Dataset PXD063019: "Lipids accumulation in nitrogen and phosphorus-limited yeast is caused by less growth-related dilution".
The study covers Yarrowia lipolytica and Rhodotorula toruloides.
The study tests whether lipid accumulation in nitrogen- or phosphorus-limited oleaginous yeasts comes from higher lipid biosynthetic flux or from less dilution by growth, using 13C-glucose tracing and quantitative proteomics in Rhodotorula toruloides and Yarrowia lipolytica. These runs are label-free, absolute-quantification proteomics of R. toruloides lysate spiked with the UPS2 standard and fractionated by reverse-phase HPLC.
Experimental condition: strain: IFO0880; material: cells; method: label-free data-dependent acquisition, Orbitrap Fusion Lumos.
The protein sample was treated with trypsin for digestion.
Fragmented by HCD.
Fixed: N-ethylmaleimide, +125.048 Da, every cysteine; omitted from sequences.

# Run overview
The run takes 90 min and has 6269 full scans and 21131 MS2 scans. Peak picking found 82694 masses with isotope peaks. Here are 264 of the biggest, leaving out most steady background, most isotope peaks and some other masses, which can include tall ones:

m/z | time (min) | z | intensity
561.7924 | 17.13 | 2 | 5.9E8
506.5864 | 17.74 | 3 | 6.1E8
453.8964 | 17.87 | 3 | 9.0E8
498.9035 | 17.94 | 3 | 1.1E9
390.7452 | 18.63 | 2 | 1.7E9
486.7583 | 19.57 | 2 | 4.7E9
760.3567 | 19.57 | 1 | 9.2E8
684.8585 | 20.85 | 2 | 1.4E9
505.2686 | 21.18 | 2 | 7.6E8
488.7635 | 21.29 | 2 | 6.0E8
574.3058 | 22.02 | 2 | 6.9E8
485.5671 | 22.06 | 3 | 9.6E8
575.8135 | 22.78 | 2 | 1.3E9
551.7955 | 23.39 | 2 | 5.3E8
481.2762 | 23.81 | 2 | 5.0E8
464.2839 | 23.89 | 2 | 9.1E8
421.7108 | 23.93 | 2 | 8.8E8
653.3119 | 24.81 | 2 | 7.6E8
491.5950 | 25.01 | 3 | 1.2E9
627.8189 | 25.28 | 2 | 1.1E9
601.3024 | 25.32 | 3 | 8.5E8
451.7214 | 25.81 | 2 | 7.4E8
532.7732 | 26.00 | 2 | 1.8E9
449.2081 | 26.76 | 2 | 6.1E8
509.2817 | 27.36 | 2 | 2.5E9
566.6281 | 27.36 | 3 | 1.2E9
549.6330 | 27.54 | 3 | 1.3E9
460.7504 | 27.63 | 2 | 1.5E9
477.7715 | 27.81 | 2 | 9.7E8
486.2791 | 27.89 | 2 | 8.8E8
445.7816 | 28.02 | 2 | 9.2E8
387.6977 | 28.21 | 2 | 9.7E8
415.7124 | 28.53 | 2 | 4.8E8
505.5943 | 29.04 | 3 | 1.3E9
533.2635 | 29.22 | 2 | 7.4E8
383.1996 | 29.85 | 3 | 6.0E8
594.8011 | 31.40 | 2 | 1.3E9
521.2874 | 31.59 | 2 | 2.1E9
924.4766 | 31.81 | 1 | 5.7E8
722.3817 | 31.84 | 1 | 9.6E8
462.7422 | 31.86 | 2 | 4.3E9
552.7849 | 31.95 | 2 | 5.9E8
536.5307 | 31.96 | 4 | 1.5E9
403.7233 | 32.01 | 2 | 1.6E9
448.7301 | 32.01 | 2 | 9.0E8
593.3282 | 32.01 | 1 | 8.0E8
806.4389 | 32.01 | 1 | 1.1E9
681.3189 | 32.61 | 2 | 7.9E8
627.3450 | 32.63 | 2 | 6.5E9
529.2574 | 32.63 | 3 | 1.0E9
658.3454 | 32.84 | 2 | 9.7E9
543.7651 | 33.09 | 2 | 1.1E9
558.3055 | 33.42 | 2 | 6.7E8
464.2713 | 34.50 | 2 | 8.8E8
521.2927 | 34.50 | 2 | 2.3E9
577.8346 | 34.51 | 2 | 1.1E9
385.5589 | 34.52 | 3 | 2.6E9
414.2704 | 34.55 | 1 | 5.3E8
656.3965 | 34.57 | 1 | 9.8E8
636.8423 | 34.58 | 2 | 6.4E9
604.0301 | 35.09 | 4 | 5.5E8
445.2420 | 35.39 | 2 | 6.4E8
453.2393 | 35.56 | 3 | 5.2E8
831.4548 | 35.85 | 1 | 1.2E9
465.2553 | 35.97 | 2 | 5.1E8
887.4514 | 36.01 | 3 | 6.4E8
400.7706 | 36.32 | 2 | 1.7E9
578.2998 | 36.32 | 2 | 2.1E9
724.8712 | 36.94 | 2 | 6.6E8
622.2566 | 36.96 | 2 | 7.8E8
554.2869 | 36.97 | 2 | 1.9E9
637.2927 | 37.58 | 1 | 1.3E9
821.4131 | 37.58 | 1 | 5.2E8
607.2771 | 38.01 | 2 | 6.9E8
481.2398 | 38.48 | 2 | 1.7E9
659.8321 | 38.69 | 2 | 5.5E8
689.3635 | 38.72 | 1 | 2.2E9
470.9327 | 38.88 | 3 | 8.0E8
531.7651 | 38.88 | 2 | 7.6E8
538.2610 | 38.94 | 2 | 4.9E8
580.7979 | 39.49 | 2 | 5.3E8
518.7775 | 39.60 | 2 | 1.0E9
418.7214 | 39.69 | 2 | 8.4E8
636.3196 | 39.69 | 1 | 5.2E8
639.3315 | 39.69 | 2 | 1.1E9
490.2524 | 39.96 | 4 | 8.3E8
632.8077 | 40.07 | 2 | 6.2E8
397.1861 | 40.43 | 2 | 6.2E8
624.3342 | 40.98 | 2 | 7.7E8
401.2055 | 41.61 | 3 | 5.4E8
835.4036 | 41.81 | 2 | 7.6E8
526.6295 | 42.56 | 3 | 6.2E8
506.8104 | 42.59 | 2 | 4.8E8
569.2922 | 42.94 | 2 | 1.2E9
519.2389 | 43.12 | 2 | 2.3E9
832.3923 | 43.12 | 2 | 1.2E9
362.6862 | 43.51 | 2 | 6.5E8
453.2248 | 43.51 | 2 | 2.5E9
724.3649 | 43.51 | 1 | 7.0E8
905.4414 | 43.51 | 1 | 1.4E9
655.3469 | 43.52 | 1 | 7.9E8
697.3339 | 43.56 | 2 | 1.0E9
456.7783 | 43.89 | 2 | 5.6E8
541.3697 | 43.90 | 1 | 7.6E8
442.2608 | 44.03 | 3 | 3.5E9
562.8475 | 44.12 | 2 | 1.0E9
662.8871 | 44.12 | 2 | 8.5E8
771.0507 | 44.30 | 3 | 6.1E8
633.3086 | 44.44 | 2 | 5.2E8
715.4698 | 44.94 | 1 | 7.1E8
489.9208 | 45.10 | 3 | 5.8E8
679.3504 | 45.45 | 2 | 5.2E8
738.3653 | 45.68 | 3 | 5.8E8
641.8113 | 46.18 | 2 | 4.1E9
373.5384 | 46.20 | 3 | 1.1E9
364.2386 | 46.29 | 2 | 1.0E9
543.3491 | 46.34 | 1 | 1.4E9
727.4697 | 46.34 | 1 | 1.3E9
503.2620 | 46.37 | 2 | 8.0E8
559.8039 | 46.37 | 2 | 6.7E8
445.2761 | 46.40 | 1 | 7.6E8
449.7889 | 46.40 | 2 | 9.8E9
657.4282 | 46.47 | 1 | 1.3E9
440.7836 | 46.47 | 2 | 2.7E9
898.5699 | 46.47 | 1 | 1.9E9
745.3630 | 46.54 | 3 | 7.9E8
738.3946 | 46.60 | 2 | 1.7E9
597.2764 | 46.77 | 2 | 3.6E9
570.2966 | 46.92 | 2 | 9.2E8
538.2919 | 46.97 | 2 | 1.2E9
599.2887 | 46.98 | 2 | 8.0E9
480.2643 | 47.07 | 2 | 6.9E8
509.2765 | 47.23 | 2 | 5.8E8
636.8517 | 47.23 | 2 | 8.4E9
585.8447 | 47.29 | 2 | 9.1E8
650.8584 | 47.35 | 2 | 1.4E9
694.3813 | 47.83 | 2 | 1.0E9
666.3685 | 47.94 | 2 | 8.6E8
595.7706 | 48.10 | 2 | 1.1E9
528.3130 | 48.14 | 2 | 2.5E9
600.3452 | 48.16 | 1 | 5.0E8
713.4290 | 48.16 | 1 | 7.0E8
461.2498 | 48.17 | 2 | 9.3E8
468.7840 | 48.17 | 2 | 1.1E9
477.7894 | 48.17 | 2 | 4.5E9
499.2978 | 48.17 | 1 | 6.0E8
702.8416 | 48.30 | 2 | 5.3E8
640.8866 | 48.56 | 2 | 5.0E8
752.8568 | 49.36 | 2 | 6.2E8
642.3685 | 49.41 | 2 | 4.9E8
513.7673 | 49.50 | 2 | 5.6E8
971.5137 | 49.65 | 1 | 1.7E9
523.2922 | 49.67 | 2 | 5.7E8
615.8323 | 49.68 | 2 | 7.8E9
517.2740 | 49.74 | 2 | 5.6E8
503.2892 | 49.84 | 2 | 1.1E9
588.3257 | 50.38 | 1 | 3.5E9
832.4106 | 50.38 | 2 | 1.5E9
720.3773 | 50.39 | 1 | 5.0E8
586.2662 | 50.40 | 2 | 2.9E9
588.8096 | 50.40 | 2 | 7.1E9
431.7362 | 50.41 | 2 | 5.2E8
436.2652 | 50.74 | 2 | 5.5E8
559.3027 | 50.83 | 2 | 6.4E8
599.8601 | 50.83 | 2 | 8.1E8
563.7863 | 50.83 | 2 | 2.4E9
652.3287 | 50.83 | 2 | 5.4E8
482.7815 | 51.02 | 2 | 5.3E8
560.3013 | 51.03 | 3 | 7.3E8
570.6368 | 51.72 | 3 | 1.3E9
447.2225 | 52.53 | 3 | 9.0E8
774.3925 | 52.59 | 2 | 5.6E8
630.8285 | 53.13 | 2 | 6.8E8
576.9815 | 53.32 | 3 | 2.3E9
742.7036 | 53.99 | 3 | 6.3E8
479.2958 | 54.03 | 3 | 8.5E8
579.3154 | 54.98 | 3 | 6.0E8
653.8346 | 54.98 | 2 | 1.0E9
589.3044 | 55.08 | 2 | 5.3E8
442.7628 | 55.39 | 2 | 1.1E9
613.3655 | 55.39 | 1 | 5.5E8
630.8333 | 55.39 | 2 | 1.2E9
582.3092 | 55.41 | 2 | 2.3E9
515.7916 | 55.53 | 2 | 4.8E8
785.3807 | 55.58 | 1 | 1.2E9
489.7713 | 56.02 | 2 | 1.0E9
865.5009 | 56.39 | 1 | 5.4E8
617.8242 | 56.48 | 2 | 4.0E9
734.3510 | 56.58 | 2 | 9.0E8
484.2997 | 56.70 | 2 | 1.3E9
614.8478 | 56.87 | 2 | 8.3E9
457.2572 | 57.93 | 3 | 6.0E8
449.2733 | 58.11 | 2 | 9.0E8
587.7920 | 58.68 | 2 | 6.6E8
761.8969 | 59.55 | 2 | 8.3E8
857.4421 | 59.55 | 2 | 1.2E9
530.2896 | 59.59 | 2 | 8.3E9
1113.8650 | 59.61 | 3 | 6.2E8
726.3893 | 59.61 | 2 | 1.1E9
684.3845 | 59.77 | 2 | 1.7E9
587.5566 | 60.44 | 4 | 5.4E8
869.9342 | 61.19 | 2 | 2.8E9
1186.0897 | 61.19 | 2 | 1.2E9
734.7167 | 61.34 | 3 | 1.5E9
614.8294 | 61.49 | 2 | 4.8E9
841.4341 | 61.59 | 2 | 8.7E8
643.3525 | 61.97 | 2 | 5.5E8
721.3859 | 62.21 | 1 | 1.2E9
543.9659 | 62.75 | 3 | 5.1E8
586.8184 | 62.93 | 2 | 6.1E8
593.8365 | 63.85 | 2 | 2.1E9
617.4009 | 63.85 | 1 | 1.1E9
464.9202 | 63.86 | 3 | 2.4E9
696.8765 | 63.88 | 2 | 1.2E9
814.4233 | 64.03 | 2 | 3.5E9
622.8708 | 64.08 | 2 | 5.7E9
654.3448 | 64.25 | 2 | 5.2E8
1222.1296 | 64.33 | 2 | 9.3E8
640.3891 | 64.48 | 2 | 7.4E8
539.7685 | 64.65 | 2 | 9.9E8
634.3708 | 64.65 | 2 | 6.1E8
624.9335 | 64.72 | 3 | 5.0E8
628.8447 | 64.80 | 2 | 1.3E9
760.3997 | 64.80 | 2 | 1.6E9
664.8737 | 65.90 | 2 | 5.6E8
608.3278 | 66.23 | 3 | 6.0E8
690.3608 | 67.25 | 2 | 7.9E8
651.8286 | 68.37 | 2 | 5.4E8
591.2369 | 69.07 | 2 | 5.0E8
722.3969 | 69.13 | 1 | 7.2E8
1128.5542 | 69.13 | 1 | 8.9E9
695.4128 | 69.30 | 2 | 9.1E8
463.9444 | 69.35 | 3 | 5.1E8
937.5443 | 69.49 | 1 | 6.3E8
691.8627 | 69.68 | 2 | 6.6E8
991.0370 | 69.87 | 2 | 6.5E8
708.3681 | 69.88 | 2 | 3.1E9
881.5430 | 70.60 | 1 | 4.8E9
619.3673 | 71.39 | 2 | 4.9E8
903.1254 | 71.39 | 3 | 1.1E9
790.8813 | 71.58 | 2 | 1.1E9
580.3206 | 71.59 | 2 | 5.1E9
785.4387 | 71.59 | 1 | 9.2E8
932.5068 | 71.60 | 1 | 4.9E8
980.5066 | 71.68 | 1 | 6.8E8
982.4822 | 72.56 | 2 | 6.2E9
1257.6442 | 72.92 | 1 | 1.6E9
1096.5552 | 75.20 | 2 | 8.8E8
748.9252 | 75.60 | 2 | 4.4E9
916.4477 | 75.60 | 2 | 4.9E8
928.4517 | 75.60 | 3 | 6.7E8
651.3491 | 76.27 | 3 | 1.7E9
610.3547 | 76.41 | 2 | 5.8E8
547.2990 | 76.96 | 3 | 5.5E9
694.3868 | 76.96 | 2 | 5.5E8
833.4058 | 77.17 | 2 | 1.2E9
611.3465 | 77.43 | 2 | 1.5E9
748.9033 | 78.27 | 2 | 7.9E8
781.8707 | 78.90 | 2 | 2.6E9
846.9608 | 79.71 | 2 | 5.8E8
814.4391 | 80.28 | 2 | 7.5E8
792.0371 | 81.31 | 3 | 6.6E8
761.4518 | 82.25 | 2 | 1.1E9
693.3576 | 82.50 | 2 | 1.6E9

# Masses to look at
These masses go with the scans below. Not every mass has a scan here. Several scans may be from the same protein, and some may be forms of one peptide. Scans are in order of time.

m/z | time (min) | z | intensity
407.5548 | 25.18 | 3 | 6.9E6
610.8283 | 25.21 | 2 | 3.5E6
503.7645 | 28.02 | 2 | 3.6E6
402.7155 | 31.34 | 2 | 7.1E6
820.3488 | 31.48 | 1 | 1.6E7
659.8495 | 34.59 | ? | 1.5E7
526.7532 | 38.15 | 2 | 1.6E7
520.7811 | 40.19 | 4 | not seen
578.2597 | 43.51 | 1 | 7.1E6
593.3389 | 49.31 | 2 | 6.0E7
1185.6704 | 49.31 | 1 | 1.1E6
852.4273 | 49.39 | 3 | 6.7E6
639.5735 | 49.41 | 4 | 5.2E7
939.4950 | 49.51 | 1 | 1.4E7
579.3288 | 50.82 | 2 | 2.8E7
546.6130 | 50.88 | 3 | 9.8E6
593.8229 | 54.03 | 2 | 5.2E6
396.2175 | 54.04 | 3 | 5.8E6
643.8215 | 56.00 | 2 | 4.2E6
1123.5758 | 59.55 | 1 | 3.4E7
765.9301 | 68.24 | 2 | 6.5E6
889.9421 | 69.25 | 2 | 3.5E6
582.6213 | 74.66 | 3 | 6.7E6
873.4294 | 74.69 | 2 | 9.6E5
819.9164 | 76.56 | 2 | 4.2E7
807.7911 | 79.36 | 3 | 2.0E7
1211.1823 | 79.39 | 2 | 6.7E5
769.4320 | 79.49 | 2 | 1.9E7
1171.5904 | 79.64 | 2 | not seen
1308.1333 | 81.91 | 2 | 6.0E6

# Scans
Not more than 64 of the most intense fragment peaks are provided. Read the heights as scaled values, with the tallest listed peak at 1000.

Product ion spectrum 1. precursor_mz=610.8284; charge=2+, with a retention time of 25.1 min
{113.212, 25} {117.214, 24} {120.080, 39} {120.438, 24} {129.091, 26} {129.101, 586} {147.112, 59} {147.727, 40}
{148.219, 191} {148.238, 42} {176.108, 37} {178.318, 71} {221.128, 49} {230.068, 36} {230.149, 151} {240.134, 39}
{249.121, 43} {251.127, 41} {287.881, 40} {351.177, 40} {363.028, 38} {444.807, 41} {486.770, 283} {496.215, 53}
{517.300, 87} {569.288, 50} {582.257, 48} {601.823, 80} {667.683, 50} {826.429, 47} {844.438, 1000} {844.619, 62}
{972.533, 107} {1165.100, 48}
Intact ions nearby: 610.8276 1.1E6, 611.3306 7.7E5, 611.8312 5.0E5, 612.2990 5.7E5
What it could be: {"FTKPTEIQEK": 0.90}
Source protein: ATP-dependent RNA helicase (FGENESH: predicted gene_7.208, A0A0K3CH85)
Ion assignments: immonium F at 120.080, y1-H2O at 129.101, y1 at 147.112, a2 at 221.128, TK internal at 230.149, b2 at 249.121, y8++ at 486.770, y4 at 517.300, PTEIQ internal at 569.288, precursor-H2O++ at 601.823, y7-H2O at 826.429, y7 at 844.438, y8 at 972.533

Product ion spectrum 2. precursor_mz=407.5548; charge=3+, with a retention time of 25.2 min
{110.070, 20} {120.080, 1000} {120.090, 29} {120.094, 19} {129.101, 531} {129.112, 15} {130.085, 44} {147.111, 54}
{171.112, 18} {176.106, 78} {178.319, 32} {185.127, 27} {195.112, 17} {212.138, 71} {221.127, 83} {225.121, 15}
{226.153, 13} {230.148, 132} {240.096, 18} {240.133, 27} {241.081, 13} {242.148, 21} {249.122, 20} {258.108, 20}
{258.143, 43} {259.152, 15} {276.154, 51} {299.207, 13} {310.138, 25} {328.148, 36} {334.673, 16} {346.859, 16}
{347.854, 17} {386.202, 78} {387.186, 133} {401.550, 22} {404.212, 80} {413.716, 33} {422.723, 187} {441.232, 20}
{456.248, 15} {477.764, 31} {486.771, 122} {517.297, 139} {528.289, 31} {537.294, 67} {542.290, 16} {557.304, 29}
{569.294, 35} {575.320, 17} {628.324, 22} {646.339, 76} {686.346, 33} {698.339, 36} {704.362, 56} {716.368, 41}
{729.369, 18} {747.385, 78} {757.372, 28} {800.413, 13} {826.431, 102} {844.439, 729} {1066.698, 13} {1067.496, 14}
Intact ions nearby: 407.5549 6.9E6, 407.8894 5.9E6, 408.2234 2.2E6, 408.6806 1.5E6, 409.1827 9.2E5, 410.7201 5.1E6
The same neutral mass as scan 1, at another charge and at about the same time. Recurring here: scan 1's b2, y1, y4, y7 and y8++.
What it could be: {"FTKPTEIQEK": 0.99}
Source protein: ATP-dependent RNA helicase (FGENESH: predicted gene_7.208, A0A0K3CH85)
Ion assignments: immonium F at 120.080, y1-H2O at 129.101, y1-NH3 at 130.085, y1 at 147.111, TK-H2O internal at 212.138, a2 at 221.127, KP internal at 226.153, TK internal at 230.148, QE-H2O internal at 240.096, IQ internal at 242.148, b2 at 249.122, QE internal at 258.108, y2-H2O at 258.143, y4++ at 259.152, y2 at 276.154, PTE-H2O internal at 310.138, PTE internal at 328.148, y3-H2O at 386.202, y3-NH3 at 387.186, precursor-H2O+++ at 401.550, y3 at 404.212, y7-H2O++ at 413.716, y7++ at 422.723, PTEI internal at 441.232, KPTE internal at 456.248, y8-H2O++ at 477.764, y8++ at 486.771, y4 at 517.297, y9-H2O++ at 528.289, y9++ at 537.294, b5-H2O at 557.304, PTEIQ internal at 569.294, b5 at 575.320, y5-H2O at 628.324, y5 at 646.339, b6-H2O at 686.346, b6 at 704.362, y6-H2O at 729.369, y6 at 747.385, b7-NH3 at 800.413, y7-H2O at 826.431, y7 at 844.439

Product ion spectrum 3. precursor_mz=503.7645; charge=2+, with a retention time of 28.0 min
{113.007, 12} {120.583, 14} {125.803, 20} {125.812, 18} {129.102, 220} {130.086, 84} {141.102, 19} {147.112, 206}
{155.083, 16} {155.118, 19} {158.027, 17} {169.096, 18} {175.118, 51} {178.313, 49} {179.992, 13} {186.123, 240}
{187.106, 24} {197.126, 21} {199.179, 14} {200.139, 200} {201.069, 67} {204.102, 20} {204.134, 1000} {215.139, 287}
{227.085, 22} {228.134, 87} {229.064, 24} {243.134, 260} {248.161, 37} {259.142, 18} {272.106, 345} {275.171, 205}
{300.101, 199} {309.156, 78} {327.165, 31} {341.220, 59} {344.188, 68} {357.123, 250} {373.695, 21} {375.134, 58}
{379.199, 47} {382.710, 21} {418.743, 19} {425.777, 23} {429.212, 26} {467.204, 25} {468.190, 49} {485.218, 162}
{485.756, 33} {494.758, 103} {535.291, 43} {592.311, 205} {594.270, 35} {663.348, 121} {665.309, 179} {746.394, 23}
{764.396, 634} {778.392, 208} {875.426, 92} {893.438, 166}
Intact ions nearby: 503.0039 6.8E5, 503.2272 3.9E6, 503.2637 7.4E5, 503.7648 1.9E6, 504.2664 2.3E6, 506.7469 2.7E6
What it could be: {"IETAGGVMTK": 0.99}
Source protein: Heat shock protein 70 family (AAT19DRAFT_9983, A0A2T0A1H5)
Ion assignments: y1-H2O at 129.102, y1-NH3 at 130.086, y1 at 147.112, a2 at 215.139, b2 at 243.134, y2 at 248.161, y5-H2O++ at 259.142, y8-H2O++ at 373.695, y3 at 379.199, precursor-H2O++ at 494.758, y5 at 535.291, y6 at 592.311, y7 at 663.348, y8 at 764.396, y9-H2O at 875.426, y9 at 893.438

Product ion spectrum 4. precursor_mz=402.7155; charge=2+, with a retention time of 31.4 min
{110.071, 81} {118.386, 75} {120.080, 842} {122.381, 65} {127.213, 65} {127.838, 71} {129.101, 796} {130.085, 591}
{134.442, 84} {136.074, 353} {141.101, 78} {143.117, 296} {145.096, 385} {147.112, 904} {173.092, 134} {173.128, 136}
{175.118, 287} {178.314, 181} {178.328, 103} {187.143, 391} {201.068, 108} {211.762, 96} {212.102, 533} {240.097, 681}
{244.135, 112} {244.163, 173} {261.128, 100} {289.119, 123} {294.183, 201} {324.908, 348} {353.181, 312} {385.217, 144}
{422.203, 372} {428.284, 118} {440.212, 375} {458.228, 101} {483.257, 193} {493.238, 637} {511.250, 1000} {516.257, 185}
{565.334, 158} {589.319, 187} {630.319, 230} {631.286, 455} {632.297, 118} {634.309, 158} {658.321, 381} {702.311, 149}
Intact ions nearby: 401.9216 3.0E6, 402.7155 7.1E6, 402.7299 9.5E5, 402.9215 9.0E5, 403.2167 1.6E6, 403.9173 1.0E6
What it could be: no peptide assigned

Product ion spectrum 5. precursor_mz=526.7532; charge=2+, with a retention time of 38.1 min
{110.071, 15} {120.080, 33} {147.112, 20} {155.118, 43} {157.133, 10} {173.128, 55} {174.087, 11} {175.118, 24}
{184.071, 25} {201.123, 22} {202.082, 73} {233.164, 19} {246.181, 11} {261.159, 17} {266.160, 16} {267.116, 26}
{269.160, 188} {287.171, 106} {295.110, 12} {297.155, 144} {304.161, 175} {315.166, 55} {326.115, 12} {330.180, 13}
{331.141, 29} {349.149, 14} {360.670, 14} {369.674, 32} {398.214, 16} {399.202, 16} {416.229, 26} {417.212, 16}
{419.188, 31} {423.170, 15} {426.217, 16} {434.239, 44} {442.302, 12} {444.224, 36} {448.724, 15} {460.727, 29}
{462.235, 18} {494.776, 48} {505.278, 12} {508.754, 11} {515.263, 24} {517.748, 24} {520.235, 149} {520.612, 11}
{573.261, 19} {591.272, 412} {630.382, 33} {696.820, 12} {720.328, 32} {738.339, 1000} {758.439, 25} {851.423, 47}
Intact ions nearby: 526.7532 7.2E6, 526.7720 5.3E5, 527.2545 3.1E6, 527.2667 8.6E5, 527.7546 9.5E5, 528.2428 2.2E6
What it could be: {"GGSIFATDER": 0.99}
Source protein: N(6)-L-threonylcarbamoyladenine synthase (FGENESH: predicted gene_5.292, A0A0K3CI45)
Ion assignments: immonium F at 120.080, SI-CO internal at 173.128, a3 at 174.087, y1 at 175.118, b3-H2O at 184.071, SI internal at 201.123, b3 at 202.082, IF-CO internal at 233.164, IF internal at 261.159, a4 at 287.171, b4-H2O at 297.155, y2 at 304.161, b4 at 315.166, y6-H2O++ at 360.670, y6++ at 369.674, y7-H2O++ at 417.212, y3 at 419.188, y7++ at 426.217, a5 at 434.239, b5-H2O at 444.224, y8-H2O++ at 460.727, b5 at 462.235, b6-H2O at 515.263, precursor-H2O++ at 517.748, y4 at 520.235, y5-H2O at 573.261, y5 at 591.272, y6-H2O at 720.328, y6 at 738.339, y7 at 851.423

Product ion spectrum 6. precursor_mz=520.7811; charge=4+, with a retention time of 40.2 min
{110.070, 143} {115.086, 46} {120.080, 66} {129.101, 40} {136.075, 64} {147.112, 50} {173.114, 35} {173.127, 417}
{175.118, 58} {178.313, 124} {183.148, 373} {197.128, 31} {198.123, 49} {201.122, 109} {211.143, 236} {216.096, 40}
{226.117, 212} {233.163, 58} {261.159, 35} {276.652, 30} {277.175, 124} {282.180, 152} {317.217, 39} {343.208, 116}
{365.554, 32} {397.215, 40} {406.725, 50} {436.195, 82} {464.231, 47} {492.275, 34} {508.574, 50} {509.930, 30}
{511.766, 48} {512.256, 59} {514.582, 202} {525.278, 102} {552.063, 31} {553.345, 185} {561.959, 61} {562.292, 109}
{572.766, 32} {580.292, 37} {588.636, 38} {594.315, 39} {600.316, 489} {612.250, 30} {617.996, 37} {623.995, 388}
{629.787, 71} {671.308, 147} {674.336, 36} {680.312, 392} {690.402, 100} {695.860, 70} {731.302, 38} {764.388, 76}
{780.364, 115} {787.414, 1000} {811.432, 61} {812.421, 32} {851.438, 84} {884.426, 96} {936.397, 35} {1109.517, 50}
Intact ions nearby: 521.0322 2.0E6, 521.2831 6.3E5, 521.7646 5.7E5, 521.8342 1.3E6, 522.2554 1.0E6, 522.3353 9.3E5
What it could be: {"PLAPQPYGRPTPDHPLPAR": 0.90}
Source protein: Uncharacterized protein (FGENESH: predicted gene_6.374, A0A0K3CK43)
Ion assignments: immonium H at 110.070, immonium Y at 136.075, y1 at 175.118, a2 at 183.148, PQ-CO internal at 198.123, b2 at 211.143, PQ internal at 226.117, y5++ at 277.175, b3 at 282.180, y3 at 343.208, b14+++ at 509.930, y14+++ at 525.278, y5 at 553.345, y16+++ at 600.316, y17+++ at 623.995, y6 at 690.402, b13++ at 695.860, b14++ at 764.388, y14++ at 787.414, y15++ at 851.438

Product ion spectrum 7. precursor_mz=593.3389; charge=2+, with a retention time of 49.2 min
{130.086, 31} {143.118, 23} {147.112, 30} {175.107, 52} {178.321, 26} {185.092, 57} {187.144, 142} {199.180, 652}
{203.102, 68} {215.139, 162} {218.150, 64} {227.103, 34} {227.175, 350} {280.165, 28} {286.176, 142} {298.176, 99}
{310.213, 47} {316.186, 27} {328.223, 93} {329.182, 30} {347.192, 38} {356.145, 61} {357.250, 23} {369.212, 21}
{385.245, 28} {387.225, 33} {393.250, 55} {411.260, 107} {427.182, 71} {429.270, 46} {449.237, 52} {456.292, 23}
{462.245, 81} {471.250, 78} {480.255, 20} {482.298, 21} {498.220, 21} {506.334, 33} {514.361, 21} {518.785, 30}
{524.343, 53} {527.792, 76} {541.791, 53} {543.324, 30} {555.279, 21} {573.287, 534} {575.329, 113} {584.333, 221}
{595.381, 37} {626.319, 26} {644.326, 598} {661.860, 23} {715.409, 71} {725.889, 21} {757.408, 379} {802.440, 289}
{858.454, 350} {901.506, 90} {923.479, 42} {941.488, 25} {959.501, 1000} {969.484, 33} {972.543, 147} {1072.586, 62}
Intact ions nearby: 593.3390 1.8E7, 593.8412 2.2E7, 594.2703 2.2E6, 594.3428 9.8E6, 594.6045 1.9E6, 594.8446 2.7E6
What it could be: {"LLTTLAPEEAK": 0.99}
Source protein: RHTO0S24e01024g1_1 (RHTO0S_24e01024g, A0A061BGW9)
Ion assignments: y1-NH3 at 130.086, y1 at 147.112, TT-CO internal at 175.107, TT-H2O internal at 185.092, LT-CO internal at 187.144, a2 at 199.180, TT internal at 203.102, LT internal at 215.139, y2 at 218.150, PE internal at 227.103, b2 at 227.175, TLA internal at 286.176, LTT-H2O internal at 298.176, b3-H2O at 310.213, LTT internal at 316.186, b3 at 328.223, y3-H2O at 329.182, y3 at 347.192, PEE internal at 356.145, TTLA internal at 387.225, b4-H2O at 411.260, APEE internal at 427.182, b4 at 429.270, y9-H2O++ at 471.250, y9++ at 480.255, b5-H2O at 524.343, y10-H2O++ at 527.792, y5-H2O at 555.279, y5 at 573.287, precursor-H2O++ at 584.333, b6-H2O at 595.381, y6-H2O at 626.319, y6 at 644.326, y7 at 757.408, y8 at 858.454, y9-H2O at 941.488, y9 at 959.501, y10 at 1072.586

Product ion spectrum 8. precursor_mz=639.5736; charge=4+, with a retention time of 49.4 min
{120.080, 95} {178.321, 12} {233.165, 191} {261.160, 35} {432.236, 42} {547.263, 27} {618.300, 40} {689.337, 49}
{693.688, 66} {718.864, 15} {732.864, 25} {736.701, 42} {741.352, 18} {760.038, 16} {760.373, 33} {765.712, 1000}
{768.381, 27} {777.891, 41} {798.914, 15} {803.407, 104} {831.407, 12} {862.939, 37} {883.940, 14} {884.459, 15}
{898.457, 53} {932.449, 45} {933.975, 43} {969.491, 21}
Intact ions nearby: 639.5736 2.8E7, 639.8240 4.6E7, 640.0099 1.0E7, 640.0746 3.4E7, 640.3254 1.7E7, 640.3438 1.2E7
What it could be: {"FISEGVRPDGRPVGEQAAAADAWR": 0.99}
Source protein: Ribosomal RNA-processing protein 43 (FGENESH: predicted gene_8.339, A0A0K3CI26)
Ion assignments: immonium F at 120.080, a2 at 233.165, b2 at 261.160, y3 at 432.236, y4 at 547.263, y5 at 618.300, y6 at 689.337, y20+++ at 693.688, y21+++ at 736.701, y7 at 760.373, y22+++ at 765.712, y15++ at 777.891, b15++ at 798.914, y23+++ at 803.407, y8 at 831.407, b16++ at 862.939, y17++ at 883.940, b17++ at 898.457, b18++ at 933.975, b19++ at 969.491

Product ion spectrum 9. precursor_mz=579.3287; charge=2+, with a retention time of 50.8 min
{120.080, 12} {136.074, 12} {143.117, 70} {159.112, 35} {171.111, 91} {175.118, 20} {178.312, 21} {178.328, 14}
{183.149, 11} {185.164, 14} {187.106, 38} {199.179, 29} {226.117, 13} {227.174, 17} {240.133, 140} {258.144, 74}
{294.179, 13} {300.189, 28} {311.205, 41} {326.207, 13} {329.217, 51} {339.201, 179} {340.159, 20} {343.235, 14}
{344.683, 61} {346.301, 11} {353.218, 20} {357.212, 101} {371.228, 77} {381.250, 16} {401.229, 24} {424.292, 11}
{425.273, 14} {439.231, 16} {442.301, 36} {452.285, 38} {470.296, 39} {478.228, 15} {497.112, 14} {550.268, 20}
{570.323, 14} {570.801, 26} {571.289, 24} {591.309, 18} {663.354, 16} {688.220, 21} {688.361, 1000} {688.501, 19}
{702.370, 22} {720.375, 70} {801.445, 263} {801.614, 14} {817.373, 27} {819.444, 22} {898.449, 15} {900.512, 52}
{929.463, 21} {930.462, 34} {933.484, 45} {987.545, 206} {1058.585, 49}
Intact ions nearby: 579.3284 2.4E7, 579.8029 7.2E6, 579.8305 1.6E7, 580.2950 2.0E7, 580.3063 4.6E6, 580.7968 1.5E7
What it could be: {"VASVIPLSSER": 0.99}
Source protein: BY PROTMAP: gi|472584180|gb|EMS21786.1| DUF1115 domain protein [Rhodosporidium toruloides NP11] gi|647394495|emb|CDR35725.1| RHTO0S01e05732g1_1 [Rhodosporidium toruloides] (FGENESH: predicted gene_10.104, A0A0K3CQE3)
Ion assignments: a2 at 143.117, SV-CO internal at 159.112, b2 at 171.111, y1 at 175.118, SV internal at 187.106, b3-H2O at 240.133, b3 at 258.144, SVI internal at 300.189, a4 at 329.217, b4-H2O at 339.201, y6++ at 344.683, b4 at 357.212, ASVI internal at 371.228, y7++ at 401.229, a5 at 442.301, b5-H2O at 452.285, b5 at 470.296, y4 at 478.228, precursor-H2O++ at 570.323, y5 at 591.309, y6 at 688.361, y7 at 801.445, y8 at 900.512, y9 at 987.545, y10 at 1058.585

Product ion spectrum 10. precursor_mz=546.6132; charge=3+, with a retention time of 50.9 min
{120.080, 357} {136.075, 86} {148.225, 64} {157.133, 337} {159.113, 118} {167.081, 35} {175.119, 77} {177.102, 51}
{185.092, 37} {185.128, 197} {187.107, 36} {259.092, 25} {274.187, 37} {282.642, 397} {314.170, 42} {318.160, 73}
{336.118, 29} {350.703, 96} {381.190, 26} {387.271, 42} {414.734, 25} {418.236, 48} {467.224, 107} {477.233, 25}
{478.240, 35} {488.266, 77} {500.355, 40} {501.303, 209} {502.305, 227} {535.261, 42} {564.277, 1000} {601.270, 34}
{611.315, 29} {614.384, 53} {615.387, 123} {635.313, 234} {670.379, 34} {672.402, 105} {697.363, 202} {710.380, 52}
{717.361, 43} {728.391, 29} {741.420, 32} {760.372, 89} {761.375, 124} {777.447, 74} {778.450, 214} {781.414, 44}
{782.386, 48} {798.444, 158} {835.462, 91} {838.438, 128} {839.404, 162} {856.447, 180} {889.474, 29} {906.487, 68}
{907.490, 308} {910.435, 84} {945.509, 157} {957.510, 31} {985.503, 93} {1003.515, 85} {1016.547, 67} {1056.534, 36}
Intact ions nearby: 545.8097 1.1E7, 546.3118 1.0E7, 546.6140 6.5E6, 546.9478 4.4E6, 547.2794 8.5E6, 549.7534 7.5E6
What it could be: no reliable match
Seems to contain ions of: EEYGDLIVR [z=2] - y1 at 175.119, b2 at 259.092, y2 at 274.187, y3 at 387.271, y4 at 500.355, y5 at 615.387, y6 at 672.402, y7 at 835.462

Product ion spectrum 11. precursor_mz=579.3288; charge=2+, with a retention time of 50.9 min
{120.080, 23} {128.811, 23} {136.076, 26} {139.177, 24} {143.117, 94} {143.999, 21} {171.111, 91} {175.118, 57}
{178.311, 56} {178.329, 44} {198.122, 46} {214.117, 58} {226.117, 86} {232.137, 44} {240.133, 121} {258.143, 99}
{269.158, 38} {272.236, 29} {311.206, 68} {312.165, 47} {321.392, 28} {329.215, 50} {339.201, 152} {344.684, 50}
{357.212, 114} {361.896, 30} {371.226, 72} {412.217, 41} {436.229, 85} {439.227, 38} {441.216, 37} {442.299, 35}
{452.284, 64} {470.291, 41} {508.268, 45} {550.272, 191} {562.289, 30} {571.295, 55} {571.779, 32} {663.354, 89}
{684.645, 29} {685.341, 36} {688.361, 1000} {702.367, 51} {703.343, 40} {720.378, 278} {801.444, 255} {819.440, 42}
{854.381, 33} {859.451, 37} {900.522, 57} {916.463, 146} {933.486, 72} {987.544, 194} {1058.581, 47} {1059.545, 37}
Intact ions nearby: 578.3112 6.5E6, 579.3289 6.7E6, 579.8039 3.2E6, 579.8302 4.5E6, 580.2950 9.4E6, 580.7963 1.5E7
Same precursor as scan 9 and at about the same time. The peaks in common include that scan's b4, b5, y1, y6, y6++, y7, y9 and y10.
What it could be: {"VASVIPLSSER": 0.99}
Source protein: BY PROTMAP: gi|472584180|gb|EMS21786.1| DUF1115 domain protein [Rhodosporidium toruloides NP11] gi|647394495|emb|CDR35725.1| RHTO0S01e05732g1_1 [Rhodosporidium toruloides] (FGENESH: predicted gene_10.104, A0A0K3CQE3)
Ion assignments: a2 at 143.117, b2 at 171.111, y1 at 175.118, b3-H2O at 240.133, b3 at 258.143, a4 at 329.215, b4-H2O at 339.201, y6++ at 344.684, b4 at 357.212, ASVI internal at 371.226, a5 at 442.299, b5-H2O at 452.284, b5 at 470.291, y6 at 688.361, y7 at 801.444, y9 at 987.544, y10 at 1058.581

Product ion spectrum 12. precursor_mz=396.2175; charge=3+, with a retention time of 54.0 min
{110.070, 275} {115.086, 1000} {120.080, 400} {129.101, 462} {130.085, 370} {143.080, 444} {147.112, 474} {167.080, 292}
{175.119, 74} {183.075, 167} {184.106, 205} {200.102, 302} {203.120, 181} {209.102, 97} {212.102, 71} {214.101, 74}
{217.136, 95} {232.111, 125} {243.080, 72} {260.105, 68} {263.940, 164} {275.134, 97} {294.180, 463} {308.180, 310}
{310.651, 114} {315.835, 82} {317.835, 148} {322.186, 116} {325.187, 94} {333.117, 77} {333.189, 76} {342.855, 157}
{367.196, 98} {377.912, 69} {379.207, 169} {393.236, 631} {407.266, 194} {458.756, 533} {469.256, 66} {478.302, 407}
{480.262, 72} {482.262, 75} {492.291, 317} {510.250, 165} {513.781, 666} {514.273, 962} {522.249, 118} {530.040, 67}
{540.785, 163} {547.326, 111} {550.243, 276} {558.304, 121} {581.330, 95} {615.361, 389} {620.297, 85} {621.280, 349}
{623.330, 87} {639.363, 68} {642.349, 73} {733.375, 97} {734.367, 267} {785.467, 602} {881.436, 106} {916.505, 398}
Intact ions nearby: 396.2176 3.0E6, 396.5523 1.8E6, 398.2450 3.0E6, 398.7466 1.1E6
What it could be: {"AAQMGLHALFK": 0.99}
Source protein: RHTO0S24e01024g1_1 (RHTO0S_24e01024g, A0A061BGW9)
Ion assignments: immonium H at 110.070, a2 at 115.086, immonium F at 120.080, y1-H2O at 129.101, y1-NH3 at 130.085, b2 at 143.080, y1 at 147.112, AQ internal at 200.102, HA internal at 209.102, QM-CO internal at 232.111, QM internal at 260.105, y2 at 294.180, y5++ at 308.180, LHA internal at 322.186, GLHA internal at 379.207, y7++ at 393.236, y3 at 407.266, y8++ at 458.756, HALF internal at 469.256, y4 at 478.302, y9-NH3++ at 514.273, y10++ at 558.304, y5 at 615.361, y7 at 785.467, y8 at 916.505

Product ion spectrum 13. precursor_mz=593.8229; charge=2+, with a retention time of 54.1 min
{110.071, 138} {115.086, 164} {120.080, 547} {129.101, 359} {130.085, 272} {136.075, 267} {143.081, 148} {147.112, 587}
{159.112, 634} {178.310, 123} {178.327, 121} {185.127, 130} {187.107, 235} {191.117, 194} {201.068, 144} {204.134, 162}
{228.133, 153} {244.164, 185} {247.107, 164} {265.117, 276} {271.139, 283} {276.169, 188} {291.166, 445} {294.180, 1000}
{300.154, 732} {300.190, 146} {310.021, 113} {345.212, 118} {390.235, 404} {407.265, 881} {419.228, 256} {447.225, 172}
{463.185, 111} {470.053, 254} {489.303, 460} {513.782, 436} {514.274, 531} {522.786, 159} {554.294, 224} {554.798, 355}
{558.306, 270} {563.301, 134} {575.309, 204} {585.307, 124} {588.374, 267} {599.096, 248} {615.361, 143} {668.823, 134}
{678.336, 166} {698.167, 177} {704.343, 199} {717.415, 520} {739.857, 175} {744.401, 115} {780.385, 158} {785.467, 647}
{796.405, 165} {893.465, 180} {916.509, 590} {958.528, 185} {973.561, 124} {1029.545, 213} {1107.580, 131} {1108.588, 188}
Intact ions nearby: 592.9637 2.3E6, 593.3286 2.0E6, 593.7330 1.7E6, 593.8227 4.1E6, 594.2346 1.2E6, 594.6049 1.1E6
Same neutral mass as scan 12, at another charge and at about the same time. Recurring here: scan 12's b2, y1, y2, y3, y5, y7, y8 and y10++.
What it could be: {"AAQMGLHALFK": 0.99}
Source protein: RHTO0S24e01024g1_1 (RHTO0S_24e01024g, A0A061BGW9)
Ion assignments: immonium H at 110.071, a2 at 115.086, immonium F at 120.080, y1-H2O at 129.101, y1-NH3 at 130.085, b2 at 143.081, y1 at 147.112, AL internal at 185.127, b3 at 271.139, y2-H2O at 276.169, y2 at 294.180, y3-NH3 at 390.235, y3 at 407.265, y9-NH3++ at 514.274, y9++ at 522.786, y10++ at 558.306, precursor-NH3++ at 585.307, y5 at 615.361, b8 at 780.385, y7 at 785.467, b9 at 893.465, y8 at 916.509

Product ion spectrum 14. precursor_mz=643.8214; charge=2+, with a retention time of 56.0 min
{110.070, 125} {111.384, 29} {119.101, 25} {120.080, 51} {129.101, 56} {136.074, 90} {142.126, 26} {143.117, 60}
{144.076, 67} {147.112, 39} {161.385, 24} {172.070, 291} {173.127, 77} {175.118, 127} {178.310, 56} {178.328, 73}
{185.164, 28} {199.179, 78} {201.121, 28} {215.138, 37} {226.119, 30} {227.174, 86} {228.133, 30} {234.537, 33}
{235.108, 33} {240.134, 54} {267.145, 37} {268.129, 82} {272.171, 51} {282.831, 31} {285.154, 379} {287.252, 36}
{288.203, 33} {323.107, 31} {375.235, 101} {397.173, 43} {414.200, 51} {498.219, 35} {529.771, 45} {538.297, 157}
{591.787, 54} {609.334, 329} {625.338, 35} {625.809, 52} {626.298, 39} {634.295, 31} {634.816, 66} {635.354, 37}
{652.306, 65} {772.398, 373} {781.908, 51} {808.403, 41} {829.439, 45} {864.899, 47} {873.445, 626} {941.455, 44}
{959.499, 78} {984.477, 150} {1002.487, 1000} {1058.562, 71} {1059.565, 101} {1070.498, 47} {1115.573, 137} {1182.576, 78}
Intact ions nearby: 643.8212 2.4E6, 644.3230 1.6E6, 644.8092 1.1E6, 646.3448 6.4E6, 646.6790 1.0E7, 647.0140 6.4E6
What it could be: {"NGLETYAYSLR": 0.99}
Source protein: Heat shock protein 70 family (AAT19DRAFT_9983, A0A2T0A1H5)
Ion assignments: immonium Y at 136.074, a2 at 144.076, b2 at 172.070, SL-CO internal at 173.127, y1 at 175.118, SL internal at 201.121, YA internal at 235.108, b3-H2O at 267.145, b3-NH3 at 268.129, b3 at 285.154, y2 at 288.203, y3 at 375.235, b4-NH3 at 397.173, b4 at 414.200, b5-NH3 at 498.219, y4 at 538.297, y5 at 609.334, precursor-H2O++ at 634.816, y6 at 772.398, y7 at 873.445, y8-H2O at 984.477, y8 at 1002.487, y9 at 1115.573

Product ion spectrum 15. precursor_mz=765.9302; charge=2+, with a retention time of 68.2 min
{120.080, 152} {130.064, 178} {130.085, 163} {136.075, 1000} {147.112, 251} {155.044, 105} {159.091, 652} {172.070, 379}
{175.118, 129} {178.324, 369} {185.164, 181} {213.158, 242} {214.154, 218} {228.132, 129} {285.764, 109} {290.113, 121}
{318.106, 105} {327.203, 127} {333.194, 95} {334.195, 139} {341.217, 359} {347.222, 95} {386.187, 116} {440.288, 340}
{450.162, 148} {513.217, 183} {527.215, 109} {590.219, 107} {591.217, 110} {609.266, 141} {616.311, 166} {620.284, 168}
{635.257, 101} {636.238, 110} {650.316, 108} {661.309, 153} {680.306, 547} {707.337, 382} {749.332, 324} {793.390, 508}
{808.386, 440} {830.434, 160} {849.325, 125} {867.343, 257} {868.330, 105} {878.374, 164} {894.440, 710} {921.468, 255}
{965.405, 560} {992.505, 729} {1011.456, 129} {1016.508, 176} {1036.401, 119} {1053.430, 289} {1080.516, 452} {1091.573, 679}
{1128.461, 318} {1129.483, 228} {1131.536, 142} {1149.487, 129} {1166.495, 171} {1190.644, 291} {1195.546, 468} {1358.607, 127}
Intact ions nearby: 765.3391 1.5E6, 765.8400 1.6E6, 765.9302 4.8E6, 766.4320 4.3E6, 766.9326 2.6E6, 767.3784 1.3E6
What it could be: {"LVQVVALTGGMSVEK": 0.99}
Source protein: ATP-dependent RNA helicase (FGENESH: predicted gene_7.208, A0A0K3CH85)
Ion assignments: y1-NH3 at 130.085, y1 at 147.112, a2 at 185.164, b2 at 213.158, VQV internal at 327.203, b3 at 341.217, b4 at 440.288, y6 at 650.316, y7 at 707.337, y8 at 808.386, y9 at 921.468, y10 at 992.505, y11 at 1091.573, y12 at 1190.644
Probably co-isolated: GNYDWTIAM(+15.99)EWK [z=2] - b2 at 172.070, b4 at 450.162, y4 at 609.266, b5 at 636.238, y5 at 680.306, y6 at 793.390, y7 at 894.440, y8 at 1080.516, y9 at 1195.546, y10 at 1358.607

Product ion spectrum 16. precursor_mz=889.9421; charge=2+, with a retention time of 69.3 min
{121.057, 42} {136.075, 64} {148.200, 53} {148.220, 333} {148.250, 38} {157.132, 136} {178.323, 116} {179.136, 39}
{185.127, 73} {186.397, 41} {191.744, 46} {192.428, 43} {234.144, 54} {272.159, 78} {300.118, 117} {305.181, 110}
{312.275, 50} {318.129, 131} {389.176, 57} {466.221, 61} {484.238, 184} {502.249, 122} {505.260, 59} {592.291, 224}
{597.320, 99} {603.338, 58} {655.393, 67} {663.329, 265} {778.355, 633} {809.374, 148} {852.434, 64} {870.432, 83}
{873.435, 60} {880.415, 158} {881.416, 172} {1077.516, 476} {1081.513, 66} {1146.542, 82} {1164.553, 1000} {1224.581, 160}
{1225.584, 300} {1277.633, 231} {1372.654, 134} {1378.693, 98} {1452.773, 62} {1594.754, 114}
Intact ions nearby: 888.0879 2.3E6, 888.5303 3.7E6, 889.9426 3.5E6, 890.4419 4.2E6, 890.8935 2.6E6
What it could be: {"AISETISWLDASAEASK": 0.99}
Source protein: Heat shock protein 70 family (AAT19DRAFT_9983, A0A2T0A1H5)
Ion assignments: a2 at 157.132, b2 at 185.127, y2 at 234.144, b3 at 272.159, SET-H2O internal at 300.118, y3 at 305.181, SET internal at 318.129, b5-H2O at 484.238, b5 at 502.249, y5 at 505.260, y6 at 592.291, b6-H2O at 597.320, y7 at 663.329, y8 at 778.355, b8-H2O at 870.432, y9-H2O at 873.435, y10 at 1077.516, y11-H2O at 1146.542, y11 at 1164.553, y12 at 1277.633, y13 at 1378.693, y15 at 1594.754

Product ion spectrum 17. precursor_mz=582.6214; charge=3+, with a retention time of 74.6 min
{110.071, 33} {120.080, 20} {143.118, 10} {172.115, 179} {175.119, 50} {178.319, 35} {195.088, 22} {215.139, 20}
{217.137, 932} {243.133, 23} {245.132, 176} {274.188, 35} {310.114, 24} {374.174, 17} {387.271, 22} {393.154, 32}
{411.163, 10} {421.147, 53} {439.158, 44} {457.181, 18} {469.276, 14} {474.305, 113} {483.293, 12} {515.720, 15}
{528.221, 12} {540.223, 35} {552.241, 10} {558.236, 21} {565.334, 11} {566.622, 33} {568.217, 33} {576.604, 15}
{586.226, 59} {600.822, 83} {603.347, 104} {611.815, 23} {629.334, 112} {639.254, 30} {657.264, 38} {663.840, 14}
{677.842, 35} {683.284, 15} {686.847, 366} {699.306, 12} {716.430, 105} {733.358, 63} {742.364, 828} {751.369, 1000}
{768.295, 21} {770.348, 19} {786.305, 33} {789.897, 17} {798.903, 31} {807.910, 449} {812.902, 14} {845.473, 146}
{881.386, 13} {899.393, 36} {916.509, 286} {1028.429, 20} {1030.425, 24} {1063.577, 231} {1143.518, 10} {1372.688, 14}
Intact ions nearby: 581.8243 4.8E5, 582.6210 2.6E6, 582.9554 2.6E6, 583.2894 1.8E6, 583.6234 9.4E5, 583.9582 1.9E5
What it could be: {"MIEN(+0.98)GHFAELESIVR": 0.99}
Source protein: ATP-dependent RNA helicase (FGENESH: predicted gene_7.208, A0A0K3CH85)
Ion assignments: immonium H at 110.071, immonium F at 120.080, y1 at 175.119, GH internal at 195.088, IE-CO internal at 215.139, a2 at 217.137, IE internal at 243.133, b2 at 245.132, y2 at 274.188, N(+0.98)GH internal at 310.114, b3 at 374.174, y3 at 387.271, EN(+0.98)GH internal at 439.158, N(+0.98)GHF internal at 457.181, y4 at 474.305, b9++ at 515.720, y10++ at 600.822, y5 at 603.347, y11++ at 629.334, y12-H2O++ at 677.842, b6 at 683.284, y12++ at 686.847, y6 at 716.430, y13-H2O++ at 742.364, y13++ at 751.369, y14-H2O++ at 798.903, y14++ at 807.910, y7 at 845.473, y8 at 916.509, b9 at 1030.425, y9 at 1063.577, b10 at 1143.518, y12 at 1372.688

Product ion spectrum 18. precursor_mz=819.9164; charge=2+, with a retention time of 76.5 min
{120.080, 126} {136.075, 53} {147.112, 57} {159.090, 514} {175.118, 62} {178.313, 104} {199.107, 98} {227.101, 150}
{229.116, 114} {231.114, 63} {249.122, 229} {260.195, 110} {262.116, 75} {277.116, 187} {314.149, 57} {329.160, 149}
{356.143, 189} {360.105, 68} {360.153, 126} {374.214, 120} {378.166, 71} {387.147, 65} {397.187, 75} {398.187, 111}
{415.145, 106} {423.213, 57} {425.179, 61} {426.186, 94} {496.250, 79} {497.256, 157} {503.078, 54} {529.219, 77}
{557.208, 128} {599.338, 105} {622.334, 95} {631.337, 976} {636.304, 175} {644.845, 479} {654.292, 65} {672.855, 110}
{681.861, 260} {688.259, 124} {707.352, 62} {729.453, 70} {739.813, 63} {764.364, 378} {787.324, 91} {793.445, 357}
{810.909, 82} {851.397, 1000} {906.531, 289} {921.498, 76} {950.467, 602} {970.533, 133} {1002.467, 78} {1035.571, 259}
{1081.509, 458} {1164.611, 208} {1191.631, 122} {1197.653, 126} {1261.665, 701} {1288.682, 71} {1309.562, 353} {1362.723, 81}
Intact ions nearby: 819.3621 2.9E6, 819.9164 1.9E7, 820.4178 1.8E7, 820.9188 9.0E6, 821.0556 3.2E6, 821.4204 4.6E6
What it could be: {"EFTPEEISSM(+15.99)VLLK": 0.99}
Source protein: Heat shock protein 70 family (AAT19DRAFT_9983, A0A2T0A1H5)
Ion assignments: immonium F at 120.080, y1 at 147.112, a2 at 249.122, y2 at 260.195, b2 at 277.116, PEE internal at 356.143, b3-H2O at 360.153, b3 at 378.166, y11-CH4SO++ at 599.338, y11-H2O++ at 622.334, y11++ at 631.337, y12-H2O++ at 672.855, y12++ at 681.861, y7 at 793.445, precursor-H2O++ at 810.909, y8 at 906.531, y9 at 1035.571, y10 at 1164.611, y11 at 1261.665, y12 at 1362.723
Probably co-isolated: AAWCMVSGAFDQAR [z=2] - y1 at 175.118, b3 at 329.160, y3 at 374.214, y5 at 636.304, b5 at 688.259, y7 at 764.364, b6 at 787.324, y8 at 851.397, y9 at 950.467, y10 at 1081.509, y11 at 1309.562

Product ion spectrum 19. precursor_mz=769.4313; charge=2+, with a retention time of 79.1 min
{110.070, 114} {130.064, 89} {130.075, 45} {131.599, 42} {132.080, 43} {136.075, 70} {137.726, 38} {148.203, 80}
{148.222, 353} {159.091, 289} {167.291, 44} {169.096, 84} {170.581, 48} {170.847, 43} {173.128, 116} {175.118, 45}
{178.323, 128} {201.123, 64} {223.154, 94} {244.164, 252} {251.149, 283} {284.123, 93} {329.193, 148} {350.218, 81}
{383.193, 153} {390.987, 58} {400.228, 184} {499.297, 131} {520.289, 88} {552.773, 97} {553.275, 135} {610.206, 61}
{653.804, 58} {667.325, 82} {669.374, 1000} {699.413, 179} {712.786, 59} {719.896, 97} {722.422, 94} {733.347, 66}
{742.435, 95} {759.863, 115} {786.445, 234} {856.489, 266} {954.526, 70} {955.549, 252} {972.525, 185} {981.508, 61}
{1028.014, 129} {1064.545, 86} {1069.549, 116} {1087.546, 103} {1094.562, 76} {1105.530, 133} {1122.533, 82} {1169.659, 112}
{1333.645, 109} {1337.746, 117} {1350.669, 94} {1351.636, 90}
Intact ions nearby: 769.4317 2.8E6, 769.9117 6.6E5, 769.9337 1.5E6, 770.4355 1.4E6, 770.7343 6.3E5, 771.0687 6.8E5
What it could be: {"VTPADVVNSINALPK": 0.95}
Source protein: FGENESH: predicted gene_2.372 protein (FGENESH: predicted gene_2.372, A0A0K3C9N0)
Ion assignments: a2 at 173.128, b2 at 201.123, y2 at 244.164, PAD internal at 284.123, PADV internal at 383.193, y13++ at 669.374, y14++ at 719.896, y7 at 742.435, y8 at 856.489, y9 at 955.549, y11 at 1169.659, y13 at 1337.746

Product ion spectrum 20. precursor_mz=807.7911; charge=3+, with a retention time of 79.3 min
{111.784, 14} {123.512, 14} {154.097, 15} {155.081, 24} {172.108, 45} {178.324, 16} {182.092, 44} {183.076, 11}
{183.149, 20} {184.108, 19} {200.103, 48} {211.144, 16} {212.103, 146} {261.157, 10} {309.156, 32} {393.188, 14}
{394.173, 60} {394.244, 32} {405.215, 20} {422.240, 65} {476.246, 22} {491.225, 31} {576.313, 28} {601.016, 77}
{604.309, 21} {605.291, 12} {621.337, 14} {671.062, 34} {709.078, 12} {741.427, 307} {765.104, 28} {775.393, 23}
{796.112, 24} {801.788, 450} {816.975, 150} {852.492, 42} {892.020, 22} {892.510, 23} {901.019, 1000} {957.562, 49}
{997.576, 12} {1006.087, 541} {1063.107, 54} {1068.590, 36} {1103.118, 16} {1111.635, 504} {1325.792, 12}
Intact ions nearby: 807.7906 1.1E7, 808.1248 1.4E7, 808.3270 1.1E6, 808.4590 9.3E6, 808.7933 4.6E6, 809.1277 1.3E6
What it could be: {"QAPNPLPAPPRPLLALGLEGSANK": 0.90}
Source protein: N(6)-L-threonylcarbamoyladenine synthase (FGENESH: predicted gene_5.292, A0A0K3CI45)
Ion assignments: a2 at 172.108, b2-H2O at 182.092, b2-NH3 at 183.076, PL-CO internal at 183.149, PN-CO internal at 184.108, b2 at 200.103, PL internal at 211.144, PN internal at 212.103, y2 at 261.157, PNP internal at 309.156, b4-H2O at 393.188, b4-NH3 at 394.173, PNPL internal at 422.240, y5 at 476.246, b5-NH3 at 491.225, b6-NH3 at 604.309, y6 at 605.291, b6 at 621.337, y21+++ at 709.078, y22+++ at 741.427, y23+++ at 765.104, y8 at 775.393, precursor-H2O+++ at 801.788, y16++ at 816.975, y18-H2O++ at 892.020, y18-NH3++ at 892.510, y18++ at 901.019, y19++ at 957.562, y20-NH3++ at 997.576, y20++ at 1006.087, y21++ at 1063.107, y22-NH3++ at 1103.118, y22++ at 1111.635

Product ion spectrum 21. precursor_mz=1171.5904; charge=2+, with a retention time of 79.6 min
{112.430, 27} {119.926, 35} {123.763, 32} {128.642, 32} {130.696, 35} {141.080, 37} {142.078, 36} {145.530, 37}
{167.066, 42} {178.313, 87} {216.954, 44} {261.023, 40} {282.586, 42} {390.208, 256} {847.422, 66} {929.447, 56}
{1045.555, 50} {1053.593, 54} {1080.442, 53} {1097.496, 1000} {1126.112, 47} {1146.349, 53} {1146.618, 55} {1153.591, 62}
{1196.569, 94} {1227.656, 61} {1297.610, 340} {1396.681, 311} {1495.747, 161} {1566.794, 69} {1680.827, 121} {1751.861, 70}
What it could be: {"YLGGTVANAVVTVPAYFNDSQR": 0.90}
Source protein: Heat shock protein 70 family (AAT19DRAFT_9983, A0A2T0A1H5)
Ion assignments: y3 at 390.208, b9 at 847.422, b11 at 1045.555, y9 at 1097.496, b12 at 1146.618, y10 at 1196.569, b13-H2O at 1227.656, y11 at 1297.610, y12 at 1396.681, y13 at 1495.747, y14 at 1566.794, y15 at 1680.827, y16 at 1751.861

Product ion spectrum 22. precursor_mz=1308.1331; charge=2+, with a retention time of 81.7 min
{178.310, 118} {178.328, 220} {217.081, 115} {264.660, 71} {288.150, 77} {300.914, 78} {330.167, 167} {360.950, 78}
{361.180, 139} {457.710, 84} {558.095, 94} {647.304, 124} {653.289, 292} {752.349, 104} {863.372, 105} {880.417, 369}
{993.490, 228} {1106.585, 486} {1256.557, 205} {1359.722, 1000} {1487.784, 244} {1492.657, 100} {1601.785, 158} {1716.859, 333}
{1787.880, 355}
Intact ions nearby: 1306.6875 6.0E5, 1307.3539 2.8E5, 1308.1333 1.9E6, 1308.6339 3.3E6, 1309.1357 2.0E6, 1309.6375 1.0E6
What it could be: {"SEIFSTYADNQPGVLIQVYEGER": 0.99}
Source protein: Heat shock protein 70 family (AAT19DRAFT_9983, A0A2T0A1H5)
Ion assignments: b2 at 217.081, b3 at 330.167, y3 at 361.180, b6-H2O at 647.304, y5 at 653.289, y6 at 752.349, y7 at 880.417, y8 at 993.490, y9 at 1106.585, b11 at 1256.557, y12 at 1359.722, y13 at 1487.784, b14-NH3 at 1492.657, y15 at 1716.859, y16 at 1787.880

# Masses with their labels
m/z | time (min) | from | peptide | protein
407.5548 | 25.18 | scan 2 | FTKPTEIQEK | ATP-dependent RNA helicase (A0A0K3CH85)
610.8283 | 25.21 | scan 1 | FTKPTEIQEK | ATP-dependent RNA helicase (A0A0K3CH85)
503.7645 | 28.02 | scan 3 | IETAGGVMTK | Heat shock protein 70 family (A0A2T0A1H5)
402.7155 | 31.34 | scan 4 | unlabelled | -
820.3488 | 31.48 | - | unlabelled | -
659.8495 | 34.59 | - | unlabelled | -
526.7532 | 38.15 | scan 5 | GGSIFATDER | N(6)-L-threonylcarbamoyladenine synthase (A0A0K3CI45)
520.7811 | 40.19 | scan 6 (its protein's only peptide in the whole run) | PLAPQPYGRPTPDHPLPAR | Uncharacterized protein (A0A0K3CK43) (rests on one peptide)
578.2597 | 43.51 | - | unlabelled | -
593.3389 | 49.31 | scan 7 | LLTTLAPEEAK | RHTO0S24e01024g1_1 (A0A061BGW9)
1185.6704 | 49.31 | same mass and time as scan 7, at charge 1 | LLTTLAPEEAK | RHTO0S24e01024g1_1 (A0A061BGW9)
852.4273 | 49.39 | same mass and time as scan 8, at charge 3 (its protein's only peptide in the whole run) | FISEGVRPDGRPVGEQAAAADAWR | Ribosomal RNA-processing protein 43 (A0A0K3CI26) (rests on one peptide)
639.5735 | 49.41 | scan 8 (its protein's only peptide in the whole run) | FISEGVRPDGRPVGEQAAAADAWR | Ribosomal RNA-processing protein 43 (A0A0K3CI26) (rests on one peptide)
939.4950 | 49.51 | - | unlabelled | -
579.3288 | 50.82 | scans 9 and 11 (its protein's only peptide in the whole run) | VASVIPLSSER | BY PROTMAP: gi|472584180|gb|EMS21786.1| DUF1115 domain protein [Rhodosporidium toruloides NP11] gi|647394495|emb|CDR35725.1| RHTO0S01e05732g1_1 [Rhodosporidium toruloides] (A0A0K3CQE3) (rests on one peptide)
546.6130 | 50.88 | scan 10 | unlabelled | -
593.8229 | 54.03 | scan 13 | AAQMGLHALFK | RHTO0S24e01024g1_1 (A0A061BGW9)
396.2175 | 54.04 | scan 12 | AAQMGLHALFK | RHTO0S24e01024g1_1 (A0A061BGW9)
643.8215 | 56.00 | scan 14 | NGLETYAYSLR | Heat shock protein 70 family (A0A2T0A1H5)
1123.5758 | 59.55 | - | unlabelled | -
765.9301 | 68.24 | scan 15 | LVQVVALTGGMSVEK | ATP-dependent RNA helicase (A0A0K3CH85)
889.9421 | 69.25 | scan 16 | AISETISWLDASAEASK | Heat shock protein 70 family (A0A2T0A1H5)
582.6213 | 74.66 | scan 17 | MIEN(+0.98)GHFAELESIVR | ATP-dependent RNA helicase (A0A0K3CH85)
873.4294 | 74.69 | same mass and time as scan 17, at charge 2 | MIEN(+0.98)GHFAELESIVR | ATP-dependent RNA helicase (A0A0K3CH85)
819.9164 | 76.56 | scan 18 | EFTPEEISSM(+15.99)VLLK | Heat shock protein 70 family (A0A2T0A1H5)
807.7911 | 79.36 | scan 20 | QAPNPLPAPPRPLLALGLEGSANK | N(6)-L-threonylcarbamoyladenine synthase (A0A0K3CI45)
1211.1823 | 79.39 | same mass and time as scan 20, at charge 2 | QAPNPLPAPPRPLLALGLEGSANK | N(6)-L-threonylcarbamoyladenine synthase (A0A0K3CI45)
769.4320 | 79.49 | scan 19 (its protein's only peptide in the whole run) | VTPADVVNSINALPK | FGENESH: predicted gene_2.372 protein (A0A0K3C9N0) (rests on one peptide)
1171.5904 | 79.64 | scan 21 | YLGGTVANAVVTVPAYFNDSQR | Heat shock protein 70 family (A0A2T0A1H5)
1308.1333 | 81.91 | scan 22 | SEIFSTYADNQPGVLIQVYEGER | Heat shock protein 70 family (A0A2T0A1H5)

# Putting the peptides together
- Scans 1, 2, 15 and 17: 3 peptides of ATP-dependent RNA helicase (FGENESH: predicted gene_7.208, A0A0K3CH85). These scans cover residues 240-249, 384-398 and 445-459 of its 871 residues.
- Scans 3, 14, 16, 18, 21 and 22: 6 peptides of Heat shock protein 70 family (AAT19DRAFT_9983, A0A2T0A1H5). These scans cover residues 112-125, 133-154, 402-411, 424-446, 539-549 and 571-587 of its 663 residues.
- Scans 5 and 20: 2 peptides of N(6)-L-threonylcarbamoyladenine synthase (FGENESH: predicted gene_5.292, A0A0K3CI45). These scans cover residues 7-30 and 394-403 of its 448 residues.
- Scans 7, 12 and 13: 2 peptides of RHTO0S24e01024g1_1 (RHTO0S_24e01024g, A0A061BGW9). These scans cover residues 403-413 and 430-440 of its 489 residues.